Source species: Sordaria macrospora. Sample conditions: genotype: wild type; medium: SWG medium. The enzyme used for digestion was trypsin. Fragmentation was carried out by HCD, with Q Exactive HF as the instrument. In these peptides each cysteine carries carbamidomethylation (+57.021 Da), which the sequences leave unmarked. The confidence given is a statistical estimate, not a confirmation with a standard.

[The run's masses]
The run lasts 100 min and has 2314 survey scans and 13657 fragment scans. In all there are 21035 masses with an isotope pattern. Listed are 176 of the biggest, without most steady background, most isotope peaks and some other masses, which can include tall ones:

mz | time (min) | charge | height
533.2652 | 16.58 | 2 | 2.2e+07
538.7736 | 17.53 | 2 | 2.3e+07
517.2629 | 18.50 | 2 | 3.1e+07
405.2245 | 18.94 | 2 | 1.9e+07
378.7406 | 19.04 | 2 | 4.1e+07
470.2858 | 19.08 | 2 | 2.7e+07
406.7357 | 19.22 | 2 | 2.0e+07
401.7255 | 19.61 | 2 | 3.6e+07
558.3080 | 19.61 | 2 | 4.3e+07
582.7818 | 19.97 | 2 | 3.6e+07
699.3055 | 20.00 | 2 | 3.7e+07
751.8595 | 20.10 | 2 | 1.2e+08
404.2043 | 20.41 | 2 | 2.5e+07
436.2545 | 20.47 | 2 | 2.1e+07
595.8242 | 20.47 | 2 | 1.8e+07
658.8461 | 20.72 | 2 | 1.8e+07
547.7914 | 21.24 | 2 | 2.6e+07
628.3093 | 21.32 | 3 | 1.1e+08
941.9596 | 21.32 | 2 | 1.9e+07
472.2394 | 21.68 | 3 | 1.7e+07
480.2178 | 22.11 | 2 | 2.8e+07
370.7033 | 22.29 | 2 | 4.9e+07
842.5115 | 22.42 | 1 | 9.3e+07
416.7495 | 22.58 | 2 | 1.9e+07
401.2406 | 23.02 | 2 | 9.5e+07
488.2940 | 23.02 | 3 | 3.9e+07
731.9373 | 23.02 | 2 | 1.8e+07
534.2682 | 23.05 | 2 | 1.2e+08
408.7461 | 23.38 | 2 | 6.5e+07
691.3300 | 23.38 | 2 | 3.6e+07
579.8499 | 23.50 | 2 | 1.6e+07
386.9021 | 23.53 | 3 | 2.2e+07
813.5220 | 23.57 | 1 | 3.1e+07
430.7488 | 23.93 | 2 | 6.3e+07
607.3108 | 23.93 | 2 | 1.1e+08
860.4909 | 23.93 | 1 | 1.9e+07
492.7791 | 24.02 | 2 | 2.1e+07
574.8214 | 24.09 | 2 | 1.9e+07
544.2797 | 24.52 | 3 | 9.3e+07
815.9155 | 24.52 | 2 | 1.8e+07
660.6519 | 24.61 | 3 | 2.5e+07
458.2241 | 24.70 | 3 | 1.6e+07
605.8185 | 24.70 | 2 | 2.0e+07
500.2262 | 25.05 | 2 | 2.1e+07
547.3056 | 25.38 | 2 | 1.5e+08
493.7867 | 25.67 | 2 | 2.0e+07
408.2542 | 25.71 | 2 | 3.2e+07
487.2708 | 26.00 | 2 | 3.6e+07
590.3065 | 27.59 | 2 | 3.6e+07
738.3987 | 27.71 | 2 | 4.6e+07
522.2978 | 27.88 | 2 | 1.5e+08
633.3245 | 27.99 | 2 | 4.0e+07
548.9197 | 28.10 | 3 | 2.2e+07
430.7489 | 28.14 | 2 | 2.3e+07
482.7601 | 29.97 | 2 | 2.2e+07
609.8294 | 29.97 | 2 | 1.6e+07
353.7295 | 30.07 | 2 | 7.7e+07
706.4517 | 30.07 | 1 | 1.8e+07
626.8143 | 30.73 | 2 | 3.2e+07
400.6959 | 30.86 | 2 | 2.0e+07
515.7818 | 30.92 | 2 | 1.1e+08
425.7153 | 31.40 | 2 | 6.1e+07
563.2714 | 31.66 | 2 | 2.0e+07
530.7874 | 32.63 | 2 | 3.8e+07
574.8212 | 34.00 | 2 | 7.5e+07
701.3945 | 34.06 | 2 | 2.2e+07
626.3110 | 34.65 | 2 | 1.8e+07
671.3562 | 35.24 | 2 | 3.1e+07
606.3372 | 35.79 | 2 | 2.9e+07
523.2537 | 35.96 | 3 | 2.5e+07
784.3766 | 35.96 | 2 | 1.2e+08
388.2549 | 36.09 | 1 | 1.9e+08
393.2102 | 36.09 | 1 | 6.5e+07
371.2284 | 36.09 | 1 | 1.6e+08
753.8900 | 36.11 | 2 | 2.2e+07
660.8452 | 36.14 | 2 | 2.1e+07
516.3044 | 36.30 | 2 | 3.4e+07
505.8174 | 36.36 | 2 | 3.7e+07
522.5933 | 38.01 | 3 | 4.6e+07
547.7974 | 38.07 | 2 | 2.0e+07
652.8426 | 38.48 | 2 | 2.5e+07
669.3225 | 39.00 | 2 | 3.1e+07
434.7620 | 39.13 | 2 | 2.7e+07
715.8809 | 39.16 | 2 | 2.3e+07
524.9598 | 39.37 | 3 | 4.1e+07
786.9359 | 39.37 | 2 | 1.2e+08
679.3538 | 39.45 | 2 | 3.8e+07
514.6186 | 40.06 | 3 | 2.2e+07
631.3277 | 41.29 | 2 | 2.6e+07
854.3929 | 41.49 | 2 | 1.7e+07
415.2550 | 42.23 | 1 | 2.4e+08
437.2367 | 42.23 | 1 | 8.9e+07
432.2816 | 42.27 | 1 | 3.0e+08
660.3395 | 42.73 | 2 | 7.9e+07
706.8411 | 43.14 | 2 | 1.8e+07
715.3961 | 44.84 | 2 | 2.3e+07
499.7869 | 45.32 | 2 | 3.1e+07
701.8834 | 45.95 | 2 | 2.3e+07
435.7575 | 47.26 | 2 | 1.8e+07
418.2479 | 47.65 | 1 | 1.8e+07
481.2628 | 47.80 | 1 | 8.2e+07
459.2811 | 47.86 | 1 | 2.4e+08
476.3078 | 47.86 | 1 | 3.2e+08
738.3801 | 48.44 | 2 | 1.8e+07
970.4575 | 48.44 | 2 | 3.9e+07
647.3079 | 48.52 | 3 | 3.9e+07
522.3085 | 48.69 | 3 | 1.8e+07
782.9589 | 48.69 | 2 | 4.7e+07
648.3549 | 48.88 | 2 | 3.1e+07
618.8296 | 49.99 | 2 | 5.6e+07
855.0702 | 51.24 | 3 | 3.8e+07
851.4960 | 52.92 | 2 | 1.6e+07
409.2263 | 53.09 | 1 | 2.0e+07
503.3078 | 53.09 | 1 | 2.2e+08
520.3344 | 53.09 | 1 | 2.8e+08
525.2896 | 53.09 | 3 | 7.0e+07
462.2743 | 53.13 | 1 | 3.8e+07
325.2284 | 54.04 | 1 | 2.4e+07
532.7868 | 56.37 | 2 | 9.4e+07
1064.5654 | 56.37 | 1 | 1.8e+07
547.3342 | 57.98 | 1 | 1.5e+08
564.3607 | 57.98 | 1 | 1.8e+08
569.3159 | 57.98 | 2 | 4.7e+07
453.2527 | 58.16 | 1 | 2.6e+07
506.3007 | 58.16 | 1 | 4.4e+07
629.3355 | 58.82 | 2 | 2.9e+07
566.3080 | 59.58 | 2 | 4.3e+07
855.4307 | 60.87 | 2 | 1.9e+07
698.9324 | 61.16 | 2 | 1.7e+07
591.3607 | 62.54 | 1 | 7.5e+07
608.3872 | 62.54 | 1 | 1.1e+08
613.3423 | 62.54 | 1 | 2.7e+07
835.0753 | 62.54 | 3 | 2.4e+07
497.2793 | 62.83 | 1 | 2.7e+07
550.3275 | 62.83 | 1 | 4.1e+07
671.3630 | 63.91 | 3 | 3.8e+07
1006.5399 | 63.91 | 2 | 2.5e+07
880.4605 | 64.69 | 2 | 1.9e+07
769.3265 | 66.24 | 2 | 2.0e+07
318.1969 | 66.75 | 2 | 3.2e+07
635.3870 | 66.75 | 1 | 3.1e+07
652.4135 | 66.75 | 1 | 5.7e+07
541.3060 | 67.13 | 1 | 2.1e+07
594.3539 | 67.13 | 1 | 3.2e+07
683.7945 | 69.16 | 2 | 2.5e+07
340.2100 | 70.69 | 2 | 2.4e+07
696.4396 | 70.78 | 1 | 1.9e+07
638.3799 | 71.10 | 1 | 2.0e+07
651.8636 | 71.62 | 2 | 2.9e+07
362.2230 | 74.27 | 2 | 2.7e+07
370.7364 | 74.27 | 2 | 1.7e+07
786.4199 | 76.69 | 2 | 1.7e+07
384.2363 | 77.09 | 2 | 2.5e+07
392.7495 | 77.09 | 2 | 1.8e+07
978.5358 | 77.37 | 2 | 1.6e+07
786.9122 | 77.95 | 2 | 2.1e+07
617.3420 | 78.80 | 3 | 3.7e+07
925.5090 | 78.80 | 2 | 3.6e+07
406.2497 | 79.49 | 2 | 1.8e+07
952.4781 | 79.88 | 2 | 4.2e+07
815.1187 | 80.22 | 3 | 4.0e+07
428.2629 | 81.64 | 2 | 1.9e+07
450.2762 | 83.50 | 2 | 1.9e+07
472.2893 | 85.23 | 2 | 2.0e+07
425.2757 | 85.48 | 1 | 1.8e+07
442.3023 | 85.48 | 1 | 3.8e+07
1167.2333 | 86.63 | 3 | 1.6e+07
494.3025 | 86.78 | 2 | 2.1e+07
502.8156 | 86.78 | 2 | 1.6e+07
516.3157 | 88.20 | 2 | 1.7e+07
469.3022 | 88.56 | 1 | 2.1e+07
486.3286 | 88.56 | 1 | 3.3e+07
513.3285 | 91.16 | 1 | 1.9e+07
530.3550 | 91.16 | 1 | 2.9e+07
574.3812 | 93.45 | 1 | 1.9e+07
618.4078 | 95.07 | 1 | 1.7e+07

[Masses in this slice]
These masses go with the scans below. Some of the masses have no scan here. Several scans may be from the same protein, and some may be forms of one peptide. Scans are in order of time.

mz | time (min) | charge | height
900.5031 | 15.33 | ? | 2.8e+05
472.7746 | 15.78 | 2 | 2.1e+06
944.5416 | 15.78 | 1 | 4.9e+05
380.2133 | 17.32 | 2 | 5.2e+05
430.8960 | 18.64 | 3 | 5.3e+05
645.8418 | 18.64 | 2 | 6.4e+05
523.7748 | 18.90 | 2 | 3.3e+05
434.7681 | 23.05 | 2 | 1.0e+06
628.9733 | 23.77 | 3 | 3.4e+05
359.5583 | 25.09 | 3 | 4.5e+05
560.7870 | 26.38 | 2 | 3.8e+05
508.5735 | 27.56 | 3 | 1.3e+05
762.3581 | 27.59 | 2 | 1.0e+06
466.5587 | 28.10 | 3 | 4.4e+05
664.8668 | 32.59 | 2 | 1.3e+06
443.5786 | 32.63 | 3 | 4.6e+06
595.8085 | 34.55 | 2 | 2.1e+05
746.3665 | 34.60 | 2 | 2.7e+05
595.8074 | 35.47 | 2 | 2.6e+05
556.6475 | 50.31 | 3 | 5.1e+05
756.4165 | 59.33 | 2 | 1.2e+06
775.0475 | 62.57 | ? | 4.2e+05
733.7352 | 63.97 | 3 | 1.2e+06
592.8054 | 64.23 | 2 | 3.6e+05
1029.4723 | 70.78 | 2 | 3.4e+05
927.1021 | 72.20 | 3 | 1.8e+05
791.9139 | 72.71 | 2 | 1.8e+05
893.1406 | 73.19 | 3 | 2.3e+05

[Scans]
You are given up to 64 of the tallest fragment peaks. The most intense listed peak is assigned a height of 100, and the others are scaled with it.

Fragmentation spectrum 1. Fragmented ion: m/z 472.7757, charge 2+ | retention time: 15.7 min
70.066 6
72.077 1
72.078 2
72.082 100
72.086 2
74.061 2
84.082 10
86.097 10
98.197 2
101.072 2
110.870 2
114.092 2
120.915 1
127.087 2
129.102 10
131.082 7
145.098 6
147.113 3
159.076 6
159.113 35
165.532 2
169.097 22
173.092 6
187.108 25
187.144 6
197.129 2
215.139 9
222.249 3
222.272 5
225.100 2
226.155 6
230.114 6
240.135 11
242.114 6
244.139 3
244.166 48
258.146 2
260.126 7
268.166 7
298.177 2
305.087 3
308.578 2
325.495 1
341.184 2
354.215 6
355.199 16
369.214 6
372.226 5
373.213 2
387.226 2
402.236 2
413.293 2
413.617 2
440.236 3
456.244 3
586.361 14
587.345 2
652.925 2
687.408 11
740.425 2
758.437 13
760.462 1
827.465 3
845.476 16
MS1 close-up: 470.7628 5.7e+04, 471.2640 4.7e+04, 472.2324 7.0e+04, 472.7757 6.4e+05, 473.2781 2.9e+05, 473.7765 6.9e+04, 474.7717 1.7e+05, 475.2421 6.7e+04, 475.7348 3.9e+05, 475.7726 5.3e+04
Top candidate: VSATITQPK [near certain]
Source protein: dihydroxy-acid dehydratase (SMACR_02748, A0A8S9A2C2)
Peak annotations: 72.082 imm V, 244.166 y2, 159.113 a2, 187.108 b2, 169.097 b2-H2O, 845.476 y8, 355.199 y3-NH3, 586.361 y5, 758.437 y7, 687.408 y6, 240.135 b3-H2O, 86.097 imm L/I, 84.082 imm K-NH3, 129.102 y1-H2O, 215.139 internal TI, 131.082 internal SA-CO, 260.126 internal SAT, 354.215 y3-H2O, 187.144 internal TI-CO, 159.076 internal SA, 145.098 internal AT-CO, 226.155 y2-H2O, 230.114 internal TQ, 70.066 imm P, 173.092 internal AT, 242.114 internal SAT-H2O, 372.226 y3, 456.244 y4-NH3, 147.113 y1, 827.465 y8-H2O, 101.072 imm Q, 197.129 internal TI-H2O, 387.226 internal ATIT, 258.146 b3, 74.061 imm T, 341.184 b4-H2O, 740.425 y7-H2O

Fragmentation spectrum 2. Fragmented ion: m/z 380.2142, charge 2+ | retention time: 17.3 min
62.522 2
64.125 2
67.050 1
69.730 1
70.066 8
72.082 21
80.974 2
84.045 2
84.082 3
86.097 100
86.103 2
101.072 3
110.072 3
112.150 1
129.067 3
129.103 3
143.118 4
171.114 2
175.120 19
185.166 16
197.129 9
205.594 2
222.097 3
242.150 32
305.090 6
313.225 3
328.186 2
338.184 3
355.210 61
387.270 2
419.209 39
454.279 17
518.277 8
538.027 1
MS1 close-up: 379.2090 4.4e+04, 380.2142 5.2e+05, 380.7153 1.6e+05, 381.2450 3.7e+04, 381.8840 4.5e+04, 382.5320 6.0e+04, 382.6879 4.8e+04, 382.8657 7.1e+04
Top candidate: AGLVPM[+15.9949]R [very likely]
Source protein: dihydroxy-acid dehydratase (SMACR_02748, A0A8S9A2C2)
Peak annotations: 86.097 imm L/I, 355.210 y3-CH4SO, 419.209 y3, 242.150 b3, 72.082 imm V, 175.120 y1, 454.279 y4-CH4SO, 197.129 internal VP, 70.066 imm P, 518.277 y4, 143.118 internal GL-CO, 129.067 b2, 101.072 a2, 171.114 internal GL

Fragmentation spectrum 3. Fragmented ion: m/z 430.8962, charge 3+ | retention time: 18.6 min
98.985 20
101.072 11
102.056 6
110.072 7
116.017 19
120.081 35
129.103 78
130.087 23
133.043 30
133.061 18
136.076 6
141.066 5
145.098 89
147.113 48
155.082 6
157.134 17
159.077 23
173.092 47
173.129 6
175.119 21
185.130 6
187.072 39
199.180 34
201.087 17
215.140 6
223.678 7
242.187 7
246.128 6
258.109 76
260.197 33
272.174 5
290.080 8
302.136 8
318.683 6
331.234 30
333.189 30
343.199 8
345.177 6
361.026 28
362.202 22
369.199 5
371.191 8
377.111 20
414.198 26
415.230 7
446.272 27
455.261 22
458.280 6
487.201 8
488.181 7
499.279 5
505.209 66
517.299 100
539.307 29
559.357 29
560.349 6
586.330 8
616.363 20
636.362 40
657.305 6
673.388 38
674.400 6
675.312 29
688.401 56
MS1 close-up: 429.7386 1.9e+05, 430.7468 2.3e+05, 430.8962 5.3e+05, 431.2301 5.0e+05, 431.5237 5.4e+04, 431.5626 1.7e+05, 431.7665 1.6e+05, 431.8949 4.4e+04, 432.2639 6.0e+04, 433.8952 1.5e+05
Top candidate: KSECLGVGEAIK [near certain]
Source protein: dihydroxy-acid dehydratase (SMACR_02748, A0A8S9A2C2)
Peak annotations: 517.299 y5, 129.103 y1-H2O, 258.109 internal GEA, 505.209 b4, 147.113 y1, 173.092 b3++, 673.388 y7, 260.197 y2, 133.043 imm C(cam), 331.234 y3, 675.312 b6, 130.087 y1-NH3, 377.111 internal SEC, 616.363 y6, 371.191 internal GEAI, 487.201 b4-H2O, 242.187 y2-H2O, 488.181 b4-NH3, 345.177 b3, 657.305 b6-H2O, 102.056 imm E

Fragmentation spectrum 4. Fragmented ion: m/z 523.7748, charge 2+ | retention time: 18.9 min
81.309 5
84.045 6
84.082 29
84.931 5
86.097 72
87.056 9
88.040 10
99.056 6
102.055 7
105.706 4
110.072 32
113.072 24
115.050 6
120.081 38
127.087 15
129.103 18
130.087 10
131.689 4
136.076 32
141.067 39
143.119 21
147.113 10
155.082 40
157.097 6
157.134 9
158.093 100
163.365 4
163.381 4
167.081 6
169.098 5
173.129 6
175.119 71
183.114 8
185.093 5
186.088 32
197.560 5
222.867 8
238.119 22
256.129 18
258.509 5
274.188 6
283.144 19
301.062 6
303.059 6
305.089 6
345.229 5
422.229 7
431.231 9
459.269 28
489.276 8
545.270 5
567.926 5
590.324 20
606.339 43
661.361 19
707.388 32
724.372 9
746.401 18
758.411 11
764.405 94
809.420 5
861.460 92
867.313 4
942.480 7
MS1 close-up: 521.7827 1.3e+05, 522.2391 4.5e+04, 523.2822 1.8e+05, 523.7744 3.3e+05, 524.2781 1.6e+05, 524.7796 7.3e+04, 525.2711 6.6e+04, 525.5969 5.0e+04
Top candidate: NAPGTFNAVR [near certain]
Source protein: Glucan 1,3-beta-glucosidase (SMACR_08936, A0A8S8ZNZ9)
Peak annotations: 158.093 a2, 764.405 y7, 861.460 y8, 175.119 y1, 606.339 y5, 155.082 internal PG, 120.081 imm F, 707.388 y6, 186.088 b2, 459.269 y4, 238.119 internal PGT-H2O, 283.144 b3, 256.129 internal PGT, 746.401 y7-H2O, 127.087 internal PG-CO, 87.056 a1, 431.231 y8++, 422.229 y8-H2O++, 274.188 y2, 169.098 internal AP, 345.229 y3

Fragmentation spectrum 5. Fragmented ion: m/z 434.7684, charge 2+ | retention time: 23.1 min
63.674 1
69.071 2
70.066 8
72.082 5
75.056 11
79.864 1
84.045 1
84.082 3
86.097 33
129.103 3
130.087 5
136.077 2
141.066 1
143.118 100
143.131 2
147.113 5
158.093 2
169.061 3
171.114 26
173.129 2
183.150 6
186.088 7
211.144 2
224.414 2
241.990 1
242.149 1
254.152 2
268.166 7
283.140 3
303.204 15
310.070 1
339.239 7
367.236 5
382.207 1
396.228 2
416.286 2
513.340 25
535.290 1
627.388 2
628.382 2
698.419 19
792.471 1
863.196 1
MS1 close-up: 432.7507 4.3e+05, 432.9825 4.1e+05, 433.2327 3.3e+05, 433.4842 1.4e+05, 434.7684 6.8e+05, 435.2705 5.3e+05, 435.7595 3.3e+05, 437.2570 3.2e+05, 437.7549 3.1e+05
Top candidate: GIANPIGVK [near certain]
Source protein: Phospho-2-dehydro-3-deoxyheptonate aldolase (SMACR_04834, A0A8S8ZV66)
Peak annotations: 143.118 a2, 86.097 imm L/I, 171.114 b2, 513.340 y5, 698.419 y7, 303.204 y3, 70.066 imm P, 186.088 internal AN, 268.166 internal PIG, 183.150 internal PI-CO, 147.113 y1, 367.236 internal PIGV, 130.087 y1-NH3, 72.082 imm V, 283.140 internal ANP, 129.103 y1-H2O, 84.082 imm K-NH3, 416.286 y4, 627.388 y6, 211.144 internal PI, 396.228 internal IANP, 158.093 internal AN-CO, 242.149 b3, 382.207 internal NPIG

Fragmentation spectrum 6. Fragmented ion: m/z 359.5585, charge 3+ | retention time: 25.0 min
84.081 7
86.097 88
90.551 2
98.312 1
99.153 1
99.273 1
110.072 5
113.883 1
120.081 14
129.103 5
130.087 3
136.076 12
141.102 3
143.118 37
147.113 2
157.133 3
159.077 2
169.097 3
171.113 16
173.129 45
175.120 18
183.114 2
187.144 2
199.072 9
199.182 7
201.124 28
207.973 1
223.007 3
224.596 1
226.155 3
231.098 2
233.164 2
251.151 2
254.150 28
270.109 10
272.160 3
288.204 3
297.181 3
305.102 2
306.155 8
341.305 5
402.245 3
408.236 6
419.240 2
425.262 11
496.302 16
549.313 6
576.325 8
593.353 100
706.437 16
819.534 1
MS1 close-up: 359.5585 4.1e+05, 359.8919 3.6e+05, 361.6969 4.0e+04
Top candidate: VASLLPAHIR [near certain]
Source protein: Phospho-2-dehydro-3-deoxyheptonate aldolase (SMACR_04834, A0A8S8ZV66)
Peak annotations: 593.353 y5, 86.097 imm L/I, 173.129 internal SL-CO, 143.118 a2, 254.150 internal ASL-H2O, 201.124 internal SL, 175.120 y1, 496.302 y4, 171.113 b2, 706.437 y6, 425.262 y3, 306.155 internal PAH, 576.325 y5-NH3, 408.236 y3-NH3, 110.072 imm H, 297.181 y5++, 288.204 y2, 141.102 internal PA-CO, 272.160 internal ASL, 169.097 internal PA, 251.151 internal HI, 183.114 internal SL-H2O, 159.077 internal AS, 419.240 internal LPAH

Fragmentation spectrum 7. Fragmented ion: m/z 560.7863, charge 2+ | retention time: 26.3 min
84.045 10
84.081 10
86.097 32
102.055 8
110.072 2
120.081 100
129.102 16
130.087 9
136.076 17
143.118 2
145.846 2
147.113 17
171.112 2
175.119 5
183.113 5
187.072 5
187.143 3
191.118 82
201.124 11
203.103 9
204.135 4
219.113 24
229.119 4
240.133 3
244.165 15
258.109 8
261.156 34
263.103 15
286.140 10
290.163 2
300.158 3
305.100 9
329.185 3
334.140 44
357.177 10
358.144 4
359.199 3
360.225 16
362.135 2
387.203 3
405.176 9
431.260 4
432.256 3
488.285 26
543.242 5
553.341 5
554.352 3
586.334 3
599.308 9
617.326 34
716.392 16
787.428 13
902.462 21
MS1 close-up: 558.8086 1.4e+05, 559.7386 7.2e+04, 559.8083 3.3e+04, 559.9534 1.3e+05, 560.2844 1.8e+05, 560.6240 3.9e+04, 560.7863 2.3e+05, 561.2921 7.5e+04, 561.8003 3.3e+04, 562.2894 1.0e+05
Top candidate: AFDAVEGAVGGK [near certain]
Source protein: Glucan 1,3-beta-glucosidase (SMACR_08936, A0A8S8ZNZ9)
Peak annotations: 120.081 imm F, 191.118 a2, 334.140 b3, 617.326 y7, 261.156 y3, 488.285 y6, 219.113 b2, 902.462 y10, 147.113 y1, 716.392 y8, 360.225 y4, 129.102 y1-H2O, 263.103 internal FD, 787.428 y9, 201.124 internal VE-CO, 84.081 imm K-NH3, 84.045 imm E-H2O, 286.140 internal DAV, 357.177 internal AVEG, 130.087 y1-NH3, 599.308 y7-H2O, 405.176 b4, 258.109 internal EGA, 102.055 imm E, 187.072 internal DA, 204.135 y2, 229.119 internal VE, 431.260 y5, 300.158 y7-H2O++, 143.118 internal AV-CO, 171.112 internal AV

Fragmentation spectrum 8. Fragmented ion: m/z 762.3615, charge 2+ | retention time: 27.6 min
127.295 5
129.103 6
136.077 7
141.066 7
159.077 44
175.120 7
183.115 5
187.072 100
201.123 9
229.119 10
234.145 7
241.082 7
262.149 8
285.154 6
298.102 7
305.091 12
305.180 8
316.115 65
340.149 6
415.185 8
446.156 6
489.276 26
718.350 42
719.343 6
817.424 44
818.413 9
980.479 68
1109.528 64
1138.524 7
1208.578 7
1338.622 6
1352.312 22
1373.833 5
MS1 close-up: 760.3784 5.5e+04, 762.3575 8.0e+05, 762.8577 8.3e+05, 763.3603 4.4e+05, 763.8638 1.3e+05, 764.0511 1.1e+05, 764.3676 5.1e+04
Top candidate: GEEVEYVNDNLSR [very likely]
Source protein: Methionine aminopeptidase 2 (SMACR_05580, A0A8S8ZGL3)
Peak annotations: 187.072 b2, 980.479 y8, 316.115 b3, 1109.528 y9, 817.424 y7, 159.077 a2, 718.350 y6, 489.276 y4, 229.119 internal EV, 201.123 internal LS, 262.149 y2, 415.185 b4, 1208.578 y10, 175.120 y1, 136.077 imm Y, 298.102 b3-H2O, 183.115 internal LS-H2O

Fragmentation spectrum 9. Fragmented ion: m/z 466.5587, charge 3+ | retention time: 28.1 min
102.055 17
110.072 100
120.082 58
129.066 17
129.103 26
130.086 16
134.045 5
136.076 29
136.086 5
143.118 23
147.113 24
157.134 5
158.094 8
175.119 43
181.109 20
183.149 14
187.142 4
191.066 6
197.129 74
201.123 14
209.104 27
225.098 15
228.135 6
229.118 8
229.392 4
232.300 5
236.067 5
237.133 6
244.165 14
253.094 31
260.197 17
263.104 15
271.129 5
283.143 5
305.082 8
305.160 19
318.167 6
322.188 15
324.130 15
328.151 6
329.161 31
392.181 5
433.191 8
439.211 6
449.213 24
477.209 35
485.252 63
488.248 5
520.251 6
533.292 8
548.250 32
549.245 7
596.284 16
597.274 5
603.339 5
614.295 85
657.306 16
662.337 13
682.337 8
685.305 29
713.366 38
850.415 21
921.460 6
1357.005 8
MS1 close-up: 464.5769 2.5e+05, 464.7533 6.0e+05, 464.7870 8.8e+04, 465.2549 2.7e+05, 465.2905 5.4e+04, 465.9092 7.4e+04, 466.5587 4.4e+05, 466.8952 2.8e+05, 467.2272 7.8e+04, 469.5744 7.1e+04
Top candidate: [-17.0265]-QIDHAHVEYFR [near certain]
Source protein: Phospho-2-dehydro-3-deoxyheptonate aldolase (SMACR_04834, A0A8S8ZV66)
Peak annotations: 110.072 imm H, 614.295 y4, 197.129 a2, 485.252 y3, 120.082 imm F, 175.119 y1, 713.366 y5, 477.209 b4, 548.250 b5, 253.094 internal DH, 685.305 b6, 136.076 imm Y, 209.104 internal HA, 449.213 a4, 850.415 y6, 181.109 internal HA-CO, 305.160 y2-NH3, 102.055 imm E, 596.284 y4-H2O, 324.130 internal DHA, 322.188 y2, 225.098 internal DH-CO, 201.123 internal ID-CO, 158.094 y1-NH3, 229.118 internal ID, 921.460 y7, 237.133 internal HV, 520.251 a5, 597.274 y4-NH3, 392.181 internal VEY

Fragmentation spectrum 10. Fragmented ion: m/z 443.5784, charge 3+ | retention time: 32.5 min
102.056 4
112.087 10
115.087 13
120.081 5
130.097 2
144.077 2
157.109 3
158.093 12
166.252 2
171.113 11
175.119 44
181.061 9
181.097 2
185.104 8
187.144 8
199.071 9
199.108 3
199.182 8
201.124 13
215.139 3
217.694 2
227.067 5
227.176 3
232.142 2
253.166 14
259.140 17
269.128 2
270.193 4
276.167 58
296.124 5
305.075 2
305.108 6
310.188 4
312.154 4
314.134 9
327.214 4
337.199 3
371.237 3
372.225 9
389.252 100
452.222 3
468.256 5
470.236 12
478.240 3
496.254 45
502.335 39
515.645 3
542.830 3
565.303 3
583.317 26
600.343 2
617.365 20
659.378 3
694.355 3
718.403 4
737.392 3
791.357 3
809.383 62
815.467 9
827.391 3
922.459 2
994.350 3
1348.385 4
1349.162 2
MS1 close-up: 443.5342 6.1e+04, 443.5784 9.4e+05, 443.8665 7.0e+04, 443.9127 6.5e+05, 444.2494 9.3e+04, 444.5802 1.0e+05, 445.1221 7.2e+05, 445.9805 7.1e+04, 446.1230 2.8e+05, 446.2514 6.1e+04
Top candidate: EDIRPTDILTR [near certain]
Source protein: dihydroxy-acid dehydratase (SMACR_02748, A0A8S9A2C2)
Peak annotations: 389.252 y3, 809.383 b7-H2O, 276.167 y2, 496.254 b4-H2O, 175.119 y1, 502.335 y4, 617.365 y5, 259.140 y2-NH3, 158.093 y1-NH3, 470.236 internal RPTD, 171.113 internal PT-CO, 112.087 imm R-NH3, 314.134 internal PTD, 372.225 y3-NH3, 815.467 y7, 199.182 internal IL-CO, 187.144 internal LT-CO, 296.124 internal PTD-H2O, 227.067 b2-H2O, 102.056 a1, 270.193 internal IR, 215.139 internal LT, 694.355 b6-H2O, 827.391 b7, 542.830 y9++, 157.109 y1-H2O, 199.108 internal PT, 227.176 internal IL, 371.237 y3-H2O, 600.343 y10++, 181.097 internal PT-H2O, 922.459 b8-H2O

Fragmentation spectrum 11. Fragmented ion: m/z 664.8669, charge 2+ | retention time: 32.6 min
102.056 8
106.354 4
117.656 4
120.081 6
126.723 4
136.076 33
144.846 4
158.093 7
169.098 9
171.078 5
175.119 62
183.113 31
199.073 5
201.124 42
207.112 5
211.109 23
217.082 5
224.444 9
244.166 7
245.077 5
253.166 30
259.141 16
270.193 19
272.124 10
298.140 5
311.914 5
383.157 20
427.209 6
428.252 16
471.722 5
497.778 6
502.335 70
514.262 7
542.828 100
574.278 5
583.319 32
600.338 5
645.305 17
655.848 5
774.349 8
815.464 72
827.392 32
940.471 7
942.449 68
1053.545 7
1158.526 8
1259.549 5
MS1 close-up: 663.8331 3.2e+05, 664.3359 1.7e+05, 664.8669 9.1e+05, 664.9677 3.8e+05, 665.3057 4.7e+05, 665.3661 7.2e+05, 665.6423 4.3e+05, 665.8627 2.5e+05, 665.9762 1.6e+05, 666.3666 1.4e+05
The same neutral mass as scan 10, in a different charge state and at about the same time. The peaks in common include scan 10's b7, y1, y4, y7, y9++ and y10++.
Top candidate: EDIRPTDILTR [near certain]
Source protein: dihydroxy-acid dehydratase (SMACR_02748, A0A8S9A2C2)
Peak annotations: 542.828 y9++, 815.464 y7, 502.335 y4, 175.119 y1, 827.392 b7, 270.193 internal IR, 259.141 y2-NH3, 102.056 a1, 1053.545 b9, 514.262 b4, 940.471 b8, 158.093 y1-NH3, 217.082 a2, 600.338 y10++, 655.848 precursor-H2O++, 245.077 b2
Further peaks fit a co-eluting peptide: EVGDVYATSEPAEAFHDR, 3+, precursor 664.97. Ions: 574.278 y4, 774.349 y6, 942.449 y8, 1158.526 y10

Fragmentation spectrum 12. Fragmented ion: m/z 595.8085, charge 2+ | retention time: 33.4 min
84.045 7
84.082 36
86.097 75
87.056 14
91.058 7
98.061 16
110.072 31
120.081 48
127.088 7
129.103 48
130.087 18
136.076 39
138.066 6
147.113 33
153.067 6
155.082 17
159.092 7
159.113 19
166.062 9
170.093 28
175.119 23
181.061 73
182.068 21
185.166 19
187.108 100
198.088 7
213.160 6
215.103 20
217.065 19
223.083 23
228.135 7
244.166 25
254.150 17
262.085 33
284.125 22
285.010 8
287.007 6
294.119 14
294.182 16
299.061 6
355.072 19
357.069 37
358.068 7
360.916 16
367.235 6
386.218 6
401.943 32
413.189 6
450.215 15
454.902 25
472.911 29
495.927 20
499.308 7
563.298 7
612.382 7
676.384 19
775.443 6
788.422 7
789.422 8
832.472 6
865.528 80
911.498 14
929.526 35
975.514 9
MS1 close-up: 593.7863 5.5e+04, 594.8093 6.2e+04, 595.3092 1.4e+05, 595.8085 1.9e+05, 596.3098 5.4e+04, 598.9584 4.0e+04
Top candidate: NM[+15.9949]PGVLIAM[+15.9949]GR [near certain]
Source protein: dihydroxy-acid dehydratase (SMACR_02748, A0A8S9A2C2)
Peak annotations: 865.528 y9-CH4SO, 86.097 imm L/I, 929.526 y9, 262.085 b2, 175.119 y1, 676.384 y6, 450.215 y4, 87.056 a1, 198.088 b2-CH4SO, 612.382 y6-CH4SO, 563.298 y5, 775.443 y7, 832.472 y8, 386.218 y4-CH4SO

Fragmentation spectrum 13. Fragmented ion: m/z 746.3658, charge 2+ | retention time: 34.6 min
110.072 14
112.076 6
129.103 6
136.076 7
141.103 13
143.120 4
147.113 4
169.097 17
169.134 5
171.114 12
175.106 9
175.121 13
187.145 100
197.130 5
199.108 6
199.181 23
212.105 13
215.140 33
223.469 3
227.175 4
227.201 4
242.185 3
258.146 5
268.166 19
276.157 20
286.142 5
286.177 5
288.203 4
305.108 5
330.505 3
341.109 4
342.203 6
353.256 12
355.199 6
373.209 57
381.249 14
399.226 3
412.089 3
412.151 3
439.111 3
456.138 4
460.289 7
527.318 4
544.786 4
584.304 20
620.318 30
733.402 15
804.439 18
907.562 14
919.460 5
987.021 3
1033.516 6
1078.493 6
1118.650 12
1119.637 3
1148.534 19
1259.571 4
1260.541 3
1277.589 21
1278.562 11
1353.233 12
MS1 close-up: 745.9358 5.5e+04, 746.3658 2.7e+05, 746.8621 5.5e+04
Top candidate: TLEDNDALCATIR [near certain]
Source protein: Protein-serine/threonine kinase (SMACR_02642, A0A8S9A5I8)
Peak annotations: 187.145 a2, 215.140 b2, 620.318 y5, 1277.589 y11, 1148.534 y10, 268.166 internal ATI-H2O, 804.439 y7, 733.402 y6, 175.121 y1, 460.289 y4, 1033.516 y9, 197.130 b2-H2O, 286.177 internal ATI, 919.460 y8, 1259.571 y11-H2O, 288.203 y2, 1260.541 y11-NH3

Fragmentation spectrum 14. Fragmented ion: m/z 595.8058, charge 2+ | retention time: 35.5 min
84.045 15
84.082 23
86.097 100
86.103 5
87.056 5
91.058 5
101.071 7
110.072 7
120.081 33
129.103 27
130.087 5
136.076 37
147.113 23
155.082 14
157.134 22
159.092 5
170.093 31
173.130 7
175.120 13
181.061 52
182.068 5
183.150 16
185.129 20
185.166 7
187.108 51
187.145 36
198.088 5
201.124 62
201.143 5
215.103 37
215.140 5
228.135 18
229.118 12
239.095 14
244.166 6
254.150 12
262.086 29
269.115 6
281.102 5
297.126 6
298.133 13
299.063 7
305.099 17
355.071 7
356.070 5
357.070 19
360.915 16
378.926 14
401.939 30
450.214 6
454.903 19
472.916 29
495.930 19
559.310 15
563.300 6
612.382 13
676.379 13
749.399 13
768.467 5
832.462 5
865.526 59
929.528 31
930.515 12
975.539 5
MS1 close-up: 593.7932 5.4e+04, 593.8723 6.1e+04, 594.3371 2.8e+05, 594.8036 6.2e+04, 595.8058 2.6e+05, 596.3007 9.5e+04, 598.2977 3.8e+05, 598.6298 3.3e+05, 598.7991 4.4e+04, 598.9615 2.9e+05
Same precursor as scan 12, but 2 min later. The peaks in common include scan 12's b2, y1, y4, y5, y6 and y9.
Top candidate: NM[+15.9949]PGVLIAM[+15.9949]GR [near certain]
Source protein: dihydroxy-acid dehydratase (SMACR_02748, A0A8S9A2C2)
Peak annotations: 86.097 imm L/I, 865.526 y9-CH4SO, 929.528 y9, 262.086 b2, 676.379 y6, 175.120 y1, 612.382 y6-CH4SO, 563.300 y5, 450.214 y4, 87.056 a1, 198.088 b2-CH4SO

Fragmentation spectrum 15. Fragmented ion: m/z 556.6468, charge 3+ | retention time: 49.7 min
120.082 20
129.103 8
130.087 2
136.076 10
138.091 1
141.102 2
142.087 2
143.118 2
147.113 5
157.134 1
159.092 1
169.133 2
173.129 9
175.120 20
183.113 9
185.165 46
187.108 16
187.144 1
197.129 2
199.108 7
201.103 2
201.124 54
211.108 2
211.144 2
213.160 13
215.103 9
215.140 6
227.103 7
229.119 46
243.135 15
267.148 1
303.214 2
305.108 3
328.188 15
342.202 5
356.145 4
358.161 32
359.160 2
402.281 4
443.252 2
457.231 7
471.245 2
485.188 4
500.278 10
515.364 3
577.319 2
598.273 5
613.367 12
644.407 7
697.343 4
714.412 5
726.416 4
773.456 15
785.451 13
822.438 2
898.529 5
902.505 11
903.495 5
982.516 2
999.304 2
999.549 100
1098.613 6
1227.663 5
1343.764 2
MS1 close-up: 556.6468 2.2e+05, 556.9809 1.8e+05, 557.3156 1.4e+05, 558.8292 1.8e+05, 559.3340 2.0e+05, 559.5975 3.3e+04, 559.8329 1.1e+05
Top candidate: VLDLEVPEEELVKR [near certain]
Source protein: dihydroxy-acid dehydratase (SMACR_02748, A0A8S9A2C2)
Peak annotations: 999.549 y8, 201.124 internal LD-CO, 229.119 internal LD, 185.165 a2, 358.161 internal DLE, 175.120 y1, 773.456 y6, 328.188 b3, 243.135 internal LE, 213.160 b2, 902.505 y7, 500.278 y8++, 227.103 internal PE, 199.108 internal PE-CO, 644.407 y5, 457.231 internal DLEV, 1098.613 y9, 215.140 internal LE-CO, 598.273 internal PEEEL, 342.202 internal LDL, 1227.663 y10, 485.188 internal PEEE, 697.343 internal PEEELV, 402.281 y3, 356.145 internal PEE, 515.364 y4, 303.214 y2, 197.129 internal VP, 471.245 internal LDLE, 169.133 internal VP-CO, 982.516 y8-NH3

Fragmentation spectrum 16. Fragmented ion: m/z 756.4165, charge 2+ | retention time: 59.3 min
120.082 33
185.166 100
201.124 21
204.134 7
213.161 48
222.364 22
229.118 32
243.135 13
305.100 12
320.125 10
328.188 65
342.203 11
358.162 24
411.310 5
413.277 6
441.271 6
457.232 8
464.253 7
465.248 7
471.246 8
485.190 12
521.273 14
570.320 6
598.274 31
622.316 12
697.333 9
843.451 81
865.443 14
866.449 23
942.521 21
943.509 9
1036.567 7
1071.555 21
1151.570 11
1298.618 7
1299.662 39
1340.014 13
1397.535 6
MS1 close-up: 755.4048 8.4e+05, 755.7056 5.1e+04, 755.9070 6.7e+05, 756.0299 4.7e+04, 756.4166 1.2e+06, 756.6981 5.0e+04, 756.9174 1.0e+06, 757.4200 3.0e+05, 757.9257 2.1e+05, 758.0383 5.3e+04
Compared with scan 15, this peptide measures about 156.10 Da lighter. Recurring here: that scan's b2 and b3. Moved by the same mass: that scan's y8 to 843.451 (y7 here), y9 to 942.521 (y8 here), y10 to 1071.555 (y9 here).
Top candidate: VLDLEVPEEELVK [very likely]
Source protein: dihydroxy-acid dehydratase (SMACR_02748, A0A8S9A2C2)
Peak annotations: 185.166 a2, 843.451 y7, 328.188 b3, 213.161 b2, 1299.662 y11, 229.118 internal LD, 598.274 internal PEEEL, 358.162 internal DLE, 942.521 y8, 201.124 internal LD-CO, 1071.555 y9, 243.135 internal LE, 485.190 internal PEEE, 342.203 internal LDL, 471.246 internal LDLE, 457.232 internal DLEV, 570.320 b5, 413.277 a4, 441.271 b4

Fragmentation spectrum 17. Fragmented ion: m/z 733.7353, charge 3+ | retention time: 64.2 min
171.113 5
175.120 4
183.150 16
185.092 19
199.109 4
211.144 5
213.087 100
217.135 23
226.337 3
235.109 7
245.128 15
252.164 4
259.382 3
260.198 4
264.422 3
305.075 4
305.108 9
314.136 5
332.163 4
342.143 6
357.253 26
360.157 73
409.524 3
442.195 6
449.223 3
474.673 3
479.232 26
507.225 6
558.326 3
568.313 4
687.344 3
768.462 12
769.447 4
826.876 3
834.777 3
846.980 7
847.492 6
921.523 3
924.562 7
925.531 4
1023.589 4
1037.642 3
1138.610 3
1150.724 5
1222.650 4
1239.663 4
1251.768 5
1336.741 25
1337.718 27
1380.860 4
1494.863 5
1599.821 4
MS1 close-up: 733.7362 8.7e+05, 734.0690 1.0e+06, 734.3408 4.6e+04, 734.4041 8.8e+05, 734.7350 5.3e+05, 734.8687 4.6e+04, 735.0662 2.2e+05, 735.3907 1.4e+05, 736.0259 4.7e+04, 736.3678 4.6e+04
Top candidate: FPDFPTDQTIIRPLSNPIK [near certain]
Source protein: dihydroxy-acid dehydratase (SMACR_02748, A0A8S9A2C2)
Peak annotations: 360.157 b3, 357.253 y3, 479.232 a4, 217.135 a2, 245.128 b2, 768.462 y7, 846.980 y15++, 924.562 y8, 507.225 b4, 342.143 b3-H2O, 442.195 internal PTDQ, 1251.768 y11, 314.136 internal PTD, 1150.724 y10, 1494.863 y13, 332.163 a3, 260.198 y2, 1037.642 y9, 558.326 y5

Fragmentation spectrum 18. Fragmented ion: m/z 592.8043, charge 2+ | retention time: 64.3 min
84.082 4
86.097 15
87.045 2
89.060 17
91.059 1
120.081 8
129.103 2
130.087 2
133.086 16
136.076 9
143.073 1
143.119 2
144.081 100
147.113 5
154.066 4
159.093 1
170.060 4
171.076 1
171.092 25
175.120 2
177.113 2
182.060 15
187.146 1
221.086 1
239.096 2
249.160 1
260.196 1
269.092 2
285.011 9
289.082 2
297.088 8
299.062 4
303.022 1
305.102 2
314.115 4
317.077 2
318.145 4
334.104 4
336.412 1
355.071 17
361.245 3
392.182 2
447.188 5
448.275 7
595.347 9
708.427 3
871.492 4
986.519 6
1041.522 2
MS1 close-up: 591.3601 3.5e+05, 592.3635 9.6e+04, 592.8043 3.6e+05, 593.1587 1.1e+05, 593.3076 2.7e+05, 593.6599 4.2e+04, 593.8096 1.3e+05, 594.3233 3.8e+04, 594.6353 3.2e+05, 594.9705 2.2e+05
Top candidate: unidentified

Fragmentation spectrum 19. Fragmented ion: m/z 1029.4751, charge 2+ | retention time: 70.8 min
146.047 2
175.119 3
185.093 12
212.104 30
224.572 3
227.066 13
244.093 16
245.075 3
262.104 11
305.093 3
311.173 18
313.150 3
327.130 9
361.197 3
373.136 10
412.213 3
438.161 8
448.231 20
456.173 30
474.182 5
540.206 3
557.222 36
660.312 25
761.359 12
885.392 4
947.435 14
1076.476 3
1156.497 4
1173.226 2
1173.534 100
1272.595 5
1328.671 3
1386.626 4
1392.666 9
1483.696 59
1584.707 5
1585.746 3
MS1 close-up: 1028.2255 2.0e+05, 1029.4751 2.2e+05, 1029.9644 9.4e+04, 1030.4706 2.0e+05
Top candidate: [+42.0106]-SDQTTPNVPEWTPDSWR [very likely]
Source protein: Phospho-2-dehydro-3-deoxyheptonate aldolase (SMACR_04834, A0A8S8ZV66)
Peak annotations: 1173.534 y9, 1483.696 y12, 557.222 b5-H2O, 456.173 b4-H2O, 212.104 internal PN, 660.312 y5, 448.231 y3, 311.173 internal PNV, 244.093 internal DQ, 947.435 y7, 227.066 b2-H2O, 761.359 y6, 373.136 b3, 1272.595 y10, 474.182 b4, 885.392 b8, 1156.497 y9-NH3, 1386.626 y11, 313.150 internal TPN, 245.075 b2, 175.119 y1, 1076.476 y8, 361.197 y2

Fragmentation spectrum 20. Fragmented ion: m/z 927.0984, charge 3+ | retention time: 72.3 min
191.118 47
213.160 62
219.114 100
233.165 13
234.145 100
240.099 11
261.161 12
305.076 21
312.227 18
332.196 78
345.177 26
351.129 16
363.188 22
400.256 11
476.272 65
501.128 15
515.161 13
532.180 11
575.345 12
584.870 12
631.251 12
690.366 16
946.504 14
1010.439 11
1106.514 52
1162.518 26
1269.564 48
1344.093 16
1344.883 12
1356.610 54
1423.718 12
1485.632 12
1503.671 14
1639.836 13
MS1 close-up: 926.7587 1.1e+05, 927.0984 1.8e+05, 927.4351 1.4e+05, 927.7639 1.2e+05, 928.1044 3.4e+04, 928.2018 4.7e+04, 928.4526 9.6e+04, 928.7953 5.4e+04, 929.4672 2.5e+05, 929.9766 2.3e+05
Top candidate: AFLLQGGDCAELFSYCQQDVIESK picked at isotope +1 [near certain]
Source protein: Phospho-2-dehydro-3-deoxyheptonate aldolase (SMACR_04834, A0A8S8ZV66)
Peak annotations: 219.114 b2, 234.145 y2, 332.196 b3, 476.272 y4, 213.160 internal VI, 1356.610 y11, 1106.514 y9, 191.118 a2, 345.177 y3-H2O, 1162.518 b11, 363.188 y3, 690.366 y6, 1503.671 y12, 233.165 internal FL-CO, 575.345 y5, 261.161 internal FL, 532.180 internal CQQD

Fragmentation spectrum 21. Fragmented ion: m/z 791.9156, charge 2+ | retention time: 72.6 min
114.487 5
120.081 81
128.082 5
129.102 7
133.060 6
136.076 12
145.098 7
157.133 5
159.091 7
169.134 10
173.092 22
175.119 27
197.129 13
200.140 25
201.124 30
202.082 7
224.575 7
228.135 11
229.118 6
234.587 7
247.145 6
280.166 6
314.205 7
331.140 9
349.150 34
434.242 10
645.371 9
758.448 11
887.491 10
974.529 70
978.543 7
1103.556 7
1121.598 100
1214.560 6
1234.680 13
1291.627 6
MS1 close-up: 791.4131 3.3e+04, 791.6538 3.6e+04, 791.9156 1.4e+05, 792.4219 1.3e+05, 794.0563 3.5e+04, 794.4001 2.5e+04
Top candidate: FSNIFSELQQTLR [near certain]
Source protein: Phospho-2-dehydro-3-deoxyheptonate aldolase (SMACR_04834, A0A8S8ZV66)
Peak annotations: 1121.598 y9, 120.081 imm F, 974.529 y8, 349.150 b3, 175.119 y1, 200.140 internal NI-CO, 1234.680 y10, 228.135 internal NI, 758.448 y6, 887.491 y7, 645.371 y5, 331.140 b3-H2O, 202.082 internal SN

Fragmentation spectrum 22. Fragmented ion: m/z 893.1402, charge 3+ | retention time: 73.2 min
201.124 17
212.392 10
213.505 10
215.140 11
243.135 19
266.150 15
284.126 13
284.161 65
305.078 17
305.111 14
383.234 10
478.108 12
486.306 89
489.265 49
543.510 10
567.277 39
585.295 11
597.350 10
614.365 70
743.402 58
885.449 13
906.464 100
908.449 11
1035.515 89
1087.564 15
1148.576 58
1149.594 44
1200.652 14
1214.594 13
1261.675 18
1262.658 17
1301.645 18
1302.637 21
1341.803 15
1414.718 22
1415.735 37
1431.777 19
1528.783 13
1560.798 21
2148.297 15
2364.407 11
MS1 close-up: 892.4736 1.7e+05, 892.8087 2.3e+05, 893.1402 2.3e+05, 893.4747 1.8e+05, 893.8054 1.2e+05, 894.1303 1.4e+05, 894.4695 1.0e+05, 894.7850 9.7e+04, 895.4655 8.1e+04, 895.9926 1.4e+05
Top candidate: LSTVELFTSHEGLLLEYEQPLTR picked at isotope +2 [near certain]
Source protein: Phospho-2-dehydro-3-deoxyheptonate aldolase (SMACR_04834, A0A8S8ZV66)
Peak annotations: 906.464 y7, 486.306 y4, 1035.515 y8, 614.365 y5, 284.161 b3-H2O, 743.402 y6, 1148.576 y9, 1414.718 b13, 1560.798 y13, 1302.637 b12 isotope, 243.135 internal EL, 1431.777 y12, 1261.675 y10, 1301.645 b12, 201.124 b2, 215.140 internal LT, 383.234 b4-H2O

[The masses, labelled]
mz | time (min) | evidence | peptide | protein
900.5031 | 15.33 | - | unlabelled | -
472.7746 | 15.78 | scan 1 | VSATITQPK | dihydroxy-acid dehydratase (A0A8S9A2C2)
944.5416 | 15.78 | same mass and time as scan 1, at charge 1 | VSATITQPK | dihydroxy-acid dehydratase (A0A8S9A2C2)
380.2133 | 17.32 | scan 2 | AGLVPM[+15.9949]R | dihydroxy-acid dehydratase (A0A8S9A2C2)
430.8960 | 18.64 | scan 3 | KSECLGVGEAIK | dihydroxy-acid dehydratase (A0A8S9A2C2)
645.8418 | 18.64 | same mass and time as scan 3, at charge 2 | KSECLGVGEAIK | dihydroxy-acid dehydratase (A0A8S9A2C2)
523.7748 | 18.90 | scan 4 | NAPGTFNAVR | Glucan 1,3-beta-glucosidase (A0A8S8ZNZ9)
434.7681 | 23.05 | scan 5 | GIANPIGVK | Phospho-2-dehydro-3-deoxyheptonate aldolase (A0A8S8ZV66)
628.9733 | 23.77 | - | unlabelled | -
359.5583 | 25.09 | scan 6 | VASLLPAHIR | Phospho-2-dehydro-3-deoxyheptonate aldolase (A0A8S8ZV66)
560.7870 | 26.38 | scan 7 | AFDAVEGAVGGK | Glucan 1,3-beta-glucosidase (A0A8S8ZNZ9)
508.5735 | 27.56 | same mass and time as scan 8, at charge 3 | GEEVEYVNDNLSR | Methionine aminopeptidase 2 (A0A8S8ZGL3)
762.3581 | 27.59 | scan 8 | GEEVEYVNDNLSR | Methionine aminopeptidase 2 (A0A8S8ZGL3)
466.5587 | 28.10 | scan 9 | [-17.0265]-QIDHAHVEYFR | Phospho-2-dehydro-3-deoxyheptonate aldolase (A0A8S8ZV66)
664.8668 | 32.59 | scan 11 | EDIRPTDILTR | dihydroxy-acid dehydratase (A0A8S9A2C2)
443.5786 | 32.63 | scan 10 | EDIRPTDILTR | dihydroxy-acid dehydratase (A0A8S9A2C2)
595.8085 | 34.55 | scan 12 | NM[+15.9949]PGVLIAM[+15.9949]GR | dihydroxy-acid dehydratase (A0A8S9A2C2)
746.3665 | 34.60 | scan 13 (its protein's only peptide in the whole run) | TLEDNDALCATIR | Protein-serine/threonine kinase (A0A8S9A5I8) (rests on one peptide)
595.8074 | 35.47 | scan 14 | NM[+15.9949]PGVLIAM[+15.9949]GR | dihydroxy-acid dehydratase (A0A8S9A2C2)
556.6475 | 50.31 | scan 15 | VLDLEVPEEELVKR | dihydroxy-acid dehydratase (A0A8S9A2C2)
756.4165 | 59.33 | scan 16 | VLDLEVPEEELVK | dihydroxy-acid dehydratase (A0A8S9A2C2)
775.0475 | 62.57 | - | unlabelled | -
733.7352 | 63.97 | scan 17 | FPDFPTDQTIIRPLSNPIK | dihydroxy-acid dehydratase (A0A8S9A2C2)
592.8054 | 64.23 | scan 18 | unlabelled | -
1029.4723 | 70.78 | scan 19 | [+42.0106]-SDQTTPNVPEWTPDSWR | Phospho-2-dehydro-3-deoxyheptonate aldolase (A0A8S8ZV66)
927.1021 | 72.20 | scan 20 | AFLLQGGDCAELFSYCQQDVIESK picked at isotope +1 | Phospho-2-dehydro-3-deoxyheptonate aldolase (A0A8S8ZV66)
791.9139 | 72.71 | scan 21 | FSNIFSELQQTLR | Phospho-2-dehydro-3-deoxyheptonate aldolase (A0A8S8ZV66)
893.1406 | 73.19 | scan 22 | LSTVELFTSHEGLLLEYEQPLTR picked at isotope +2 | Phospho-2-dehydro-3-deoxyheptonate aldolase (A0A8S8ZV66)

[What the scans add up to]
- Scans 1, 2, 3, 10, 11, 12, 14, 15, 16 and 17: 8 peptides of dihydroxy-acid dehydratase (SMACR_02748, A0A8S9A2C2). These scans cover residues 42-50, 104-110, 162-172, 266-277, 282-292, 393-411 and 549-562 of its 596 residues.
- Scans 4 and 7: 2 peptides of Glucan 1,3-beta-glucosidase (SMACR_08936, A0A8S8ZNZ9). These scans cover residues 55-64 and 228-239 of its 413 residues.
- Scans 5, 6, 9, 19, 20, 21 and 22: 7 peptides of Phospho-2-dehydro-3-deoxyheptonate aldolase (SMACR_04834, A0A8S8ZV66). These scans cover residues 2-18, 68-91, 229-251, 289-308, 345-354 and 388-400 of its 478 residues.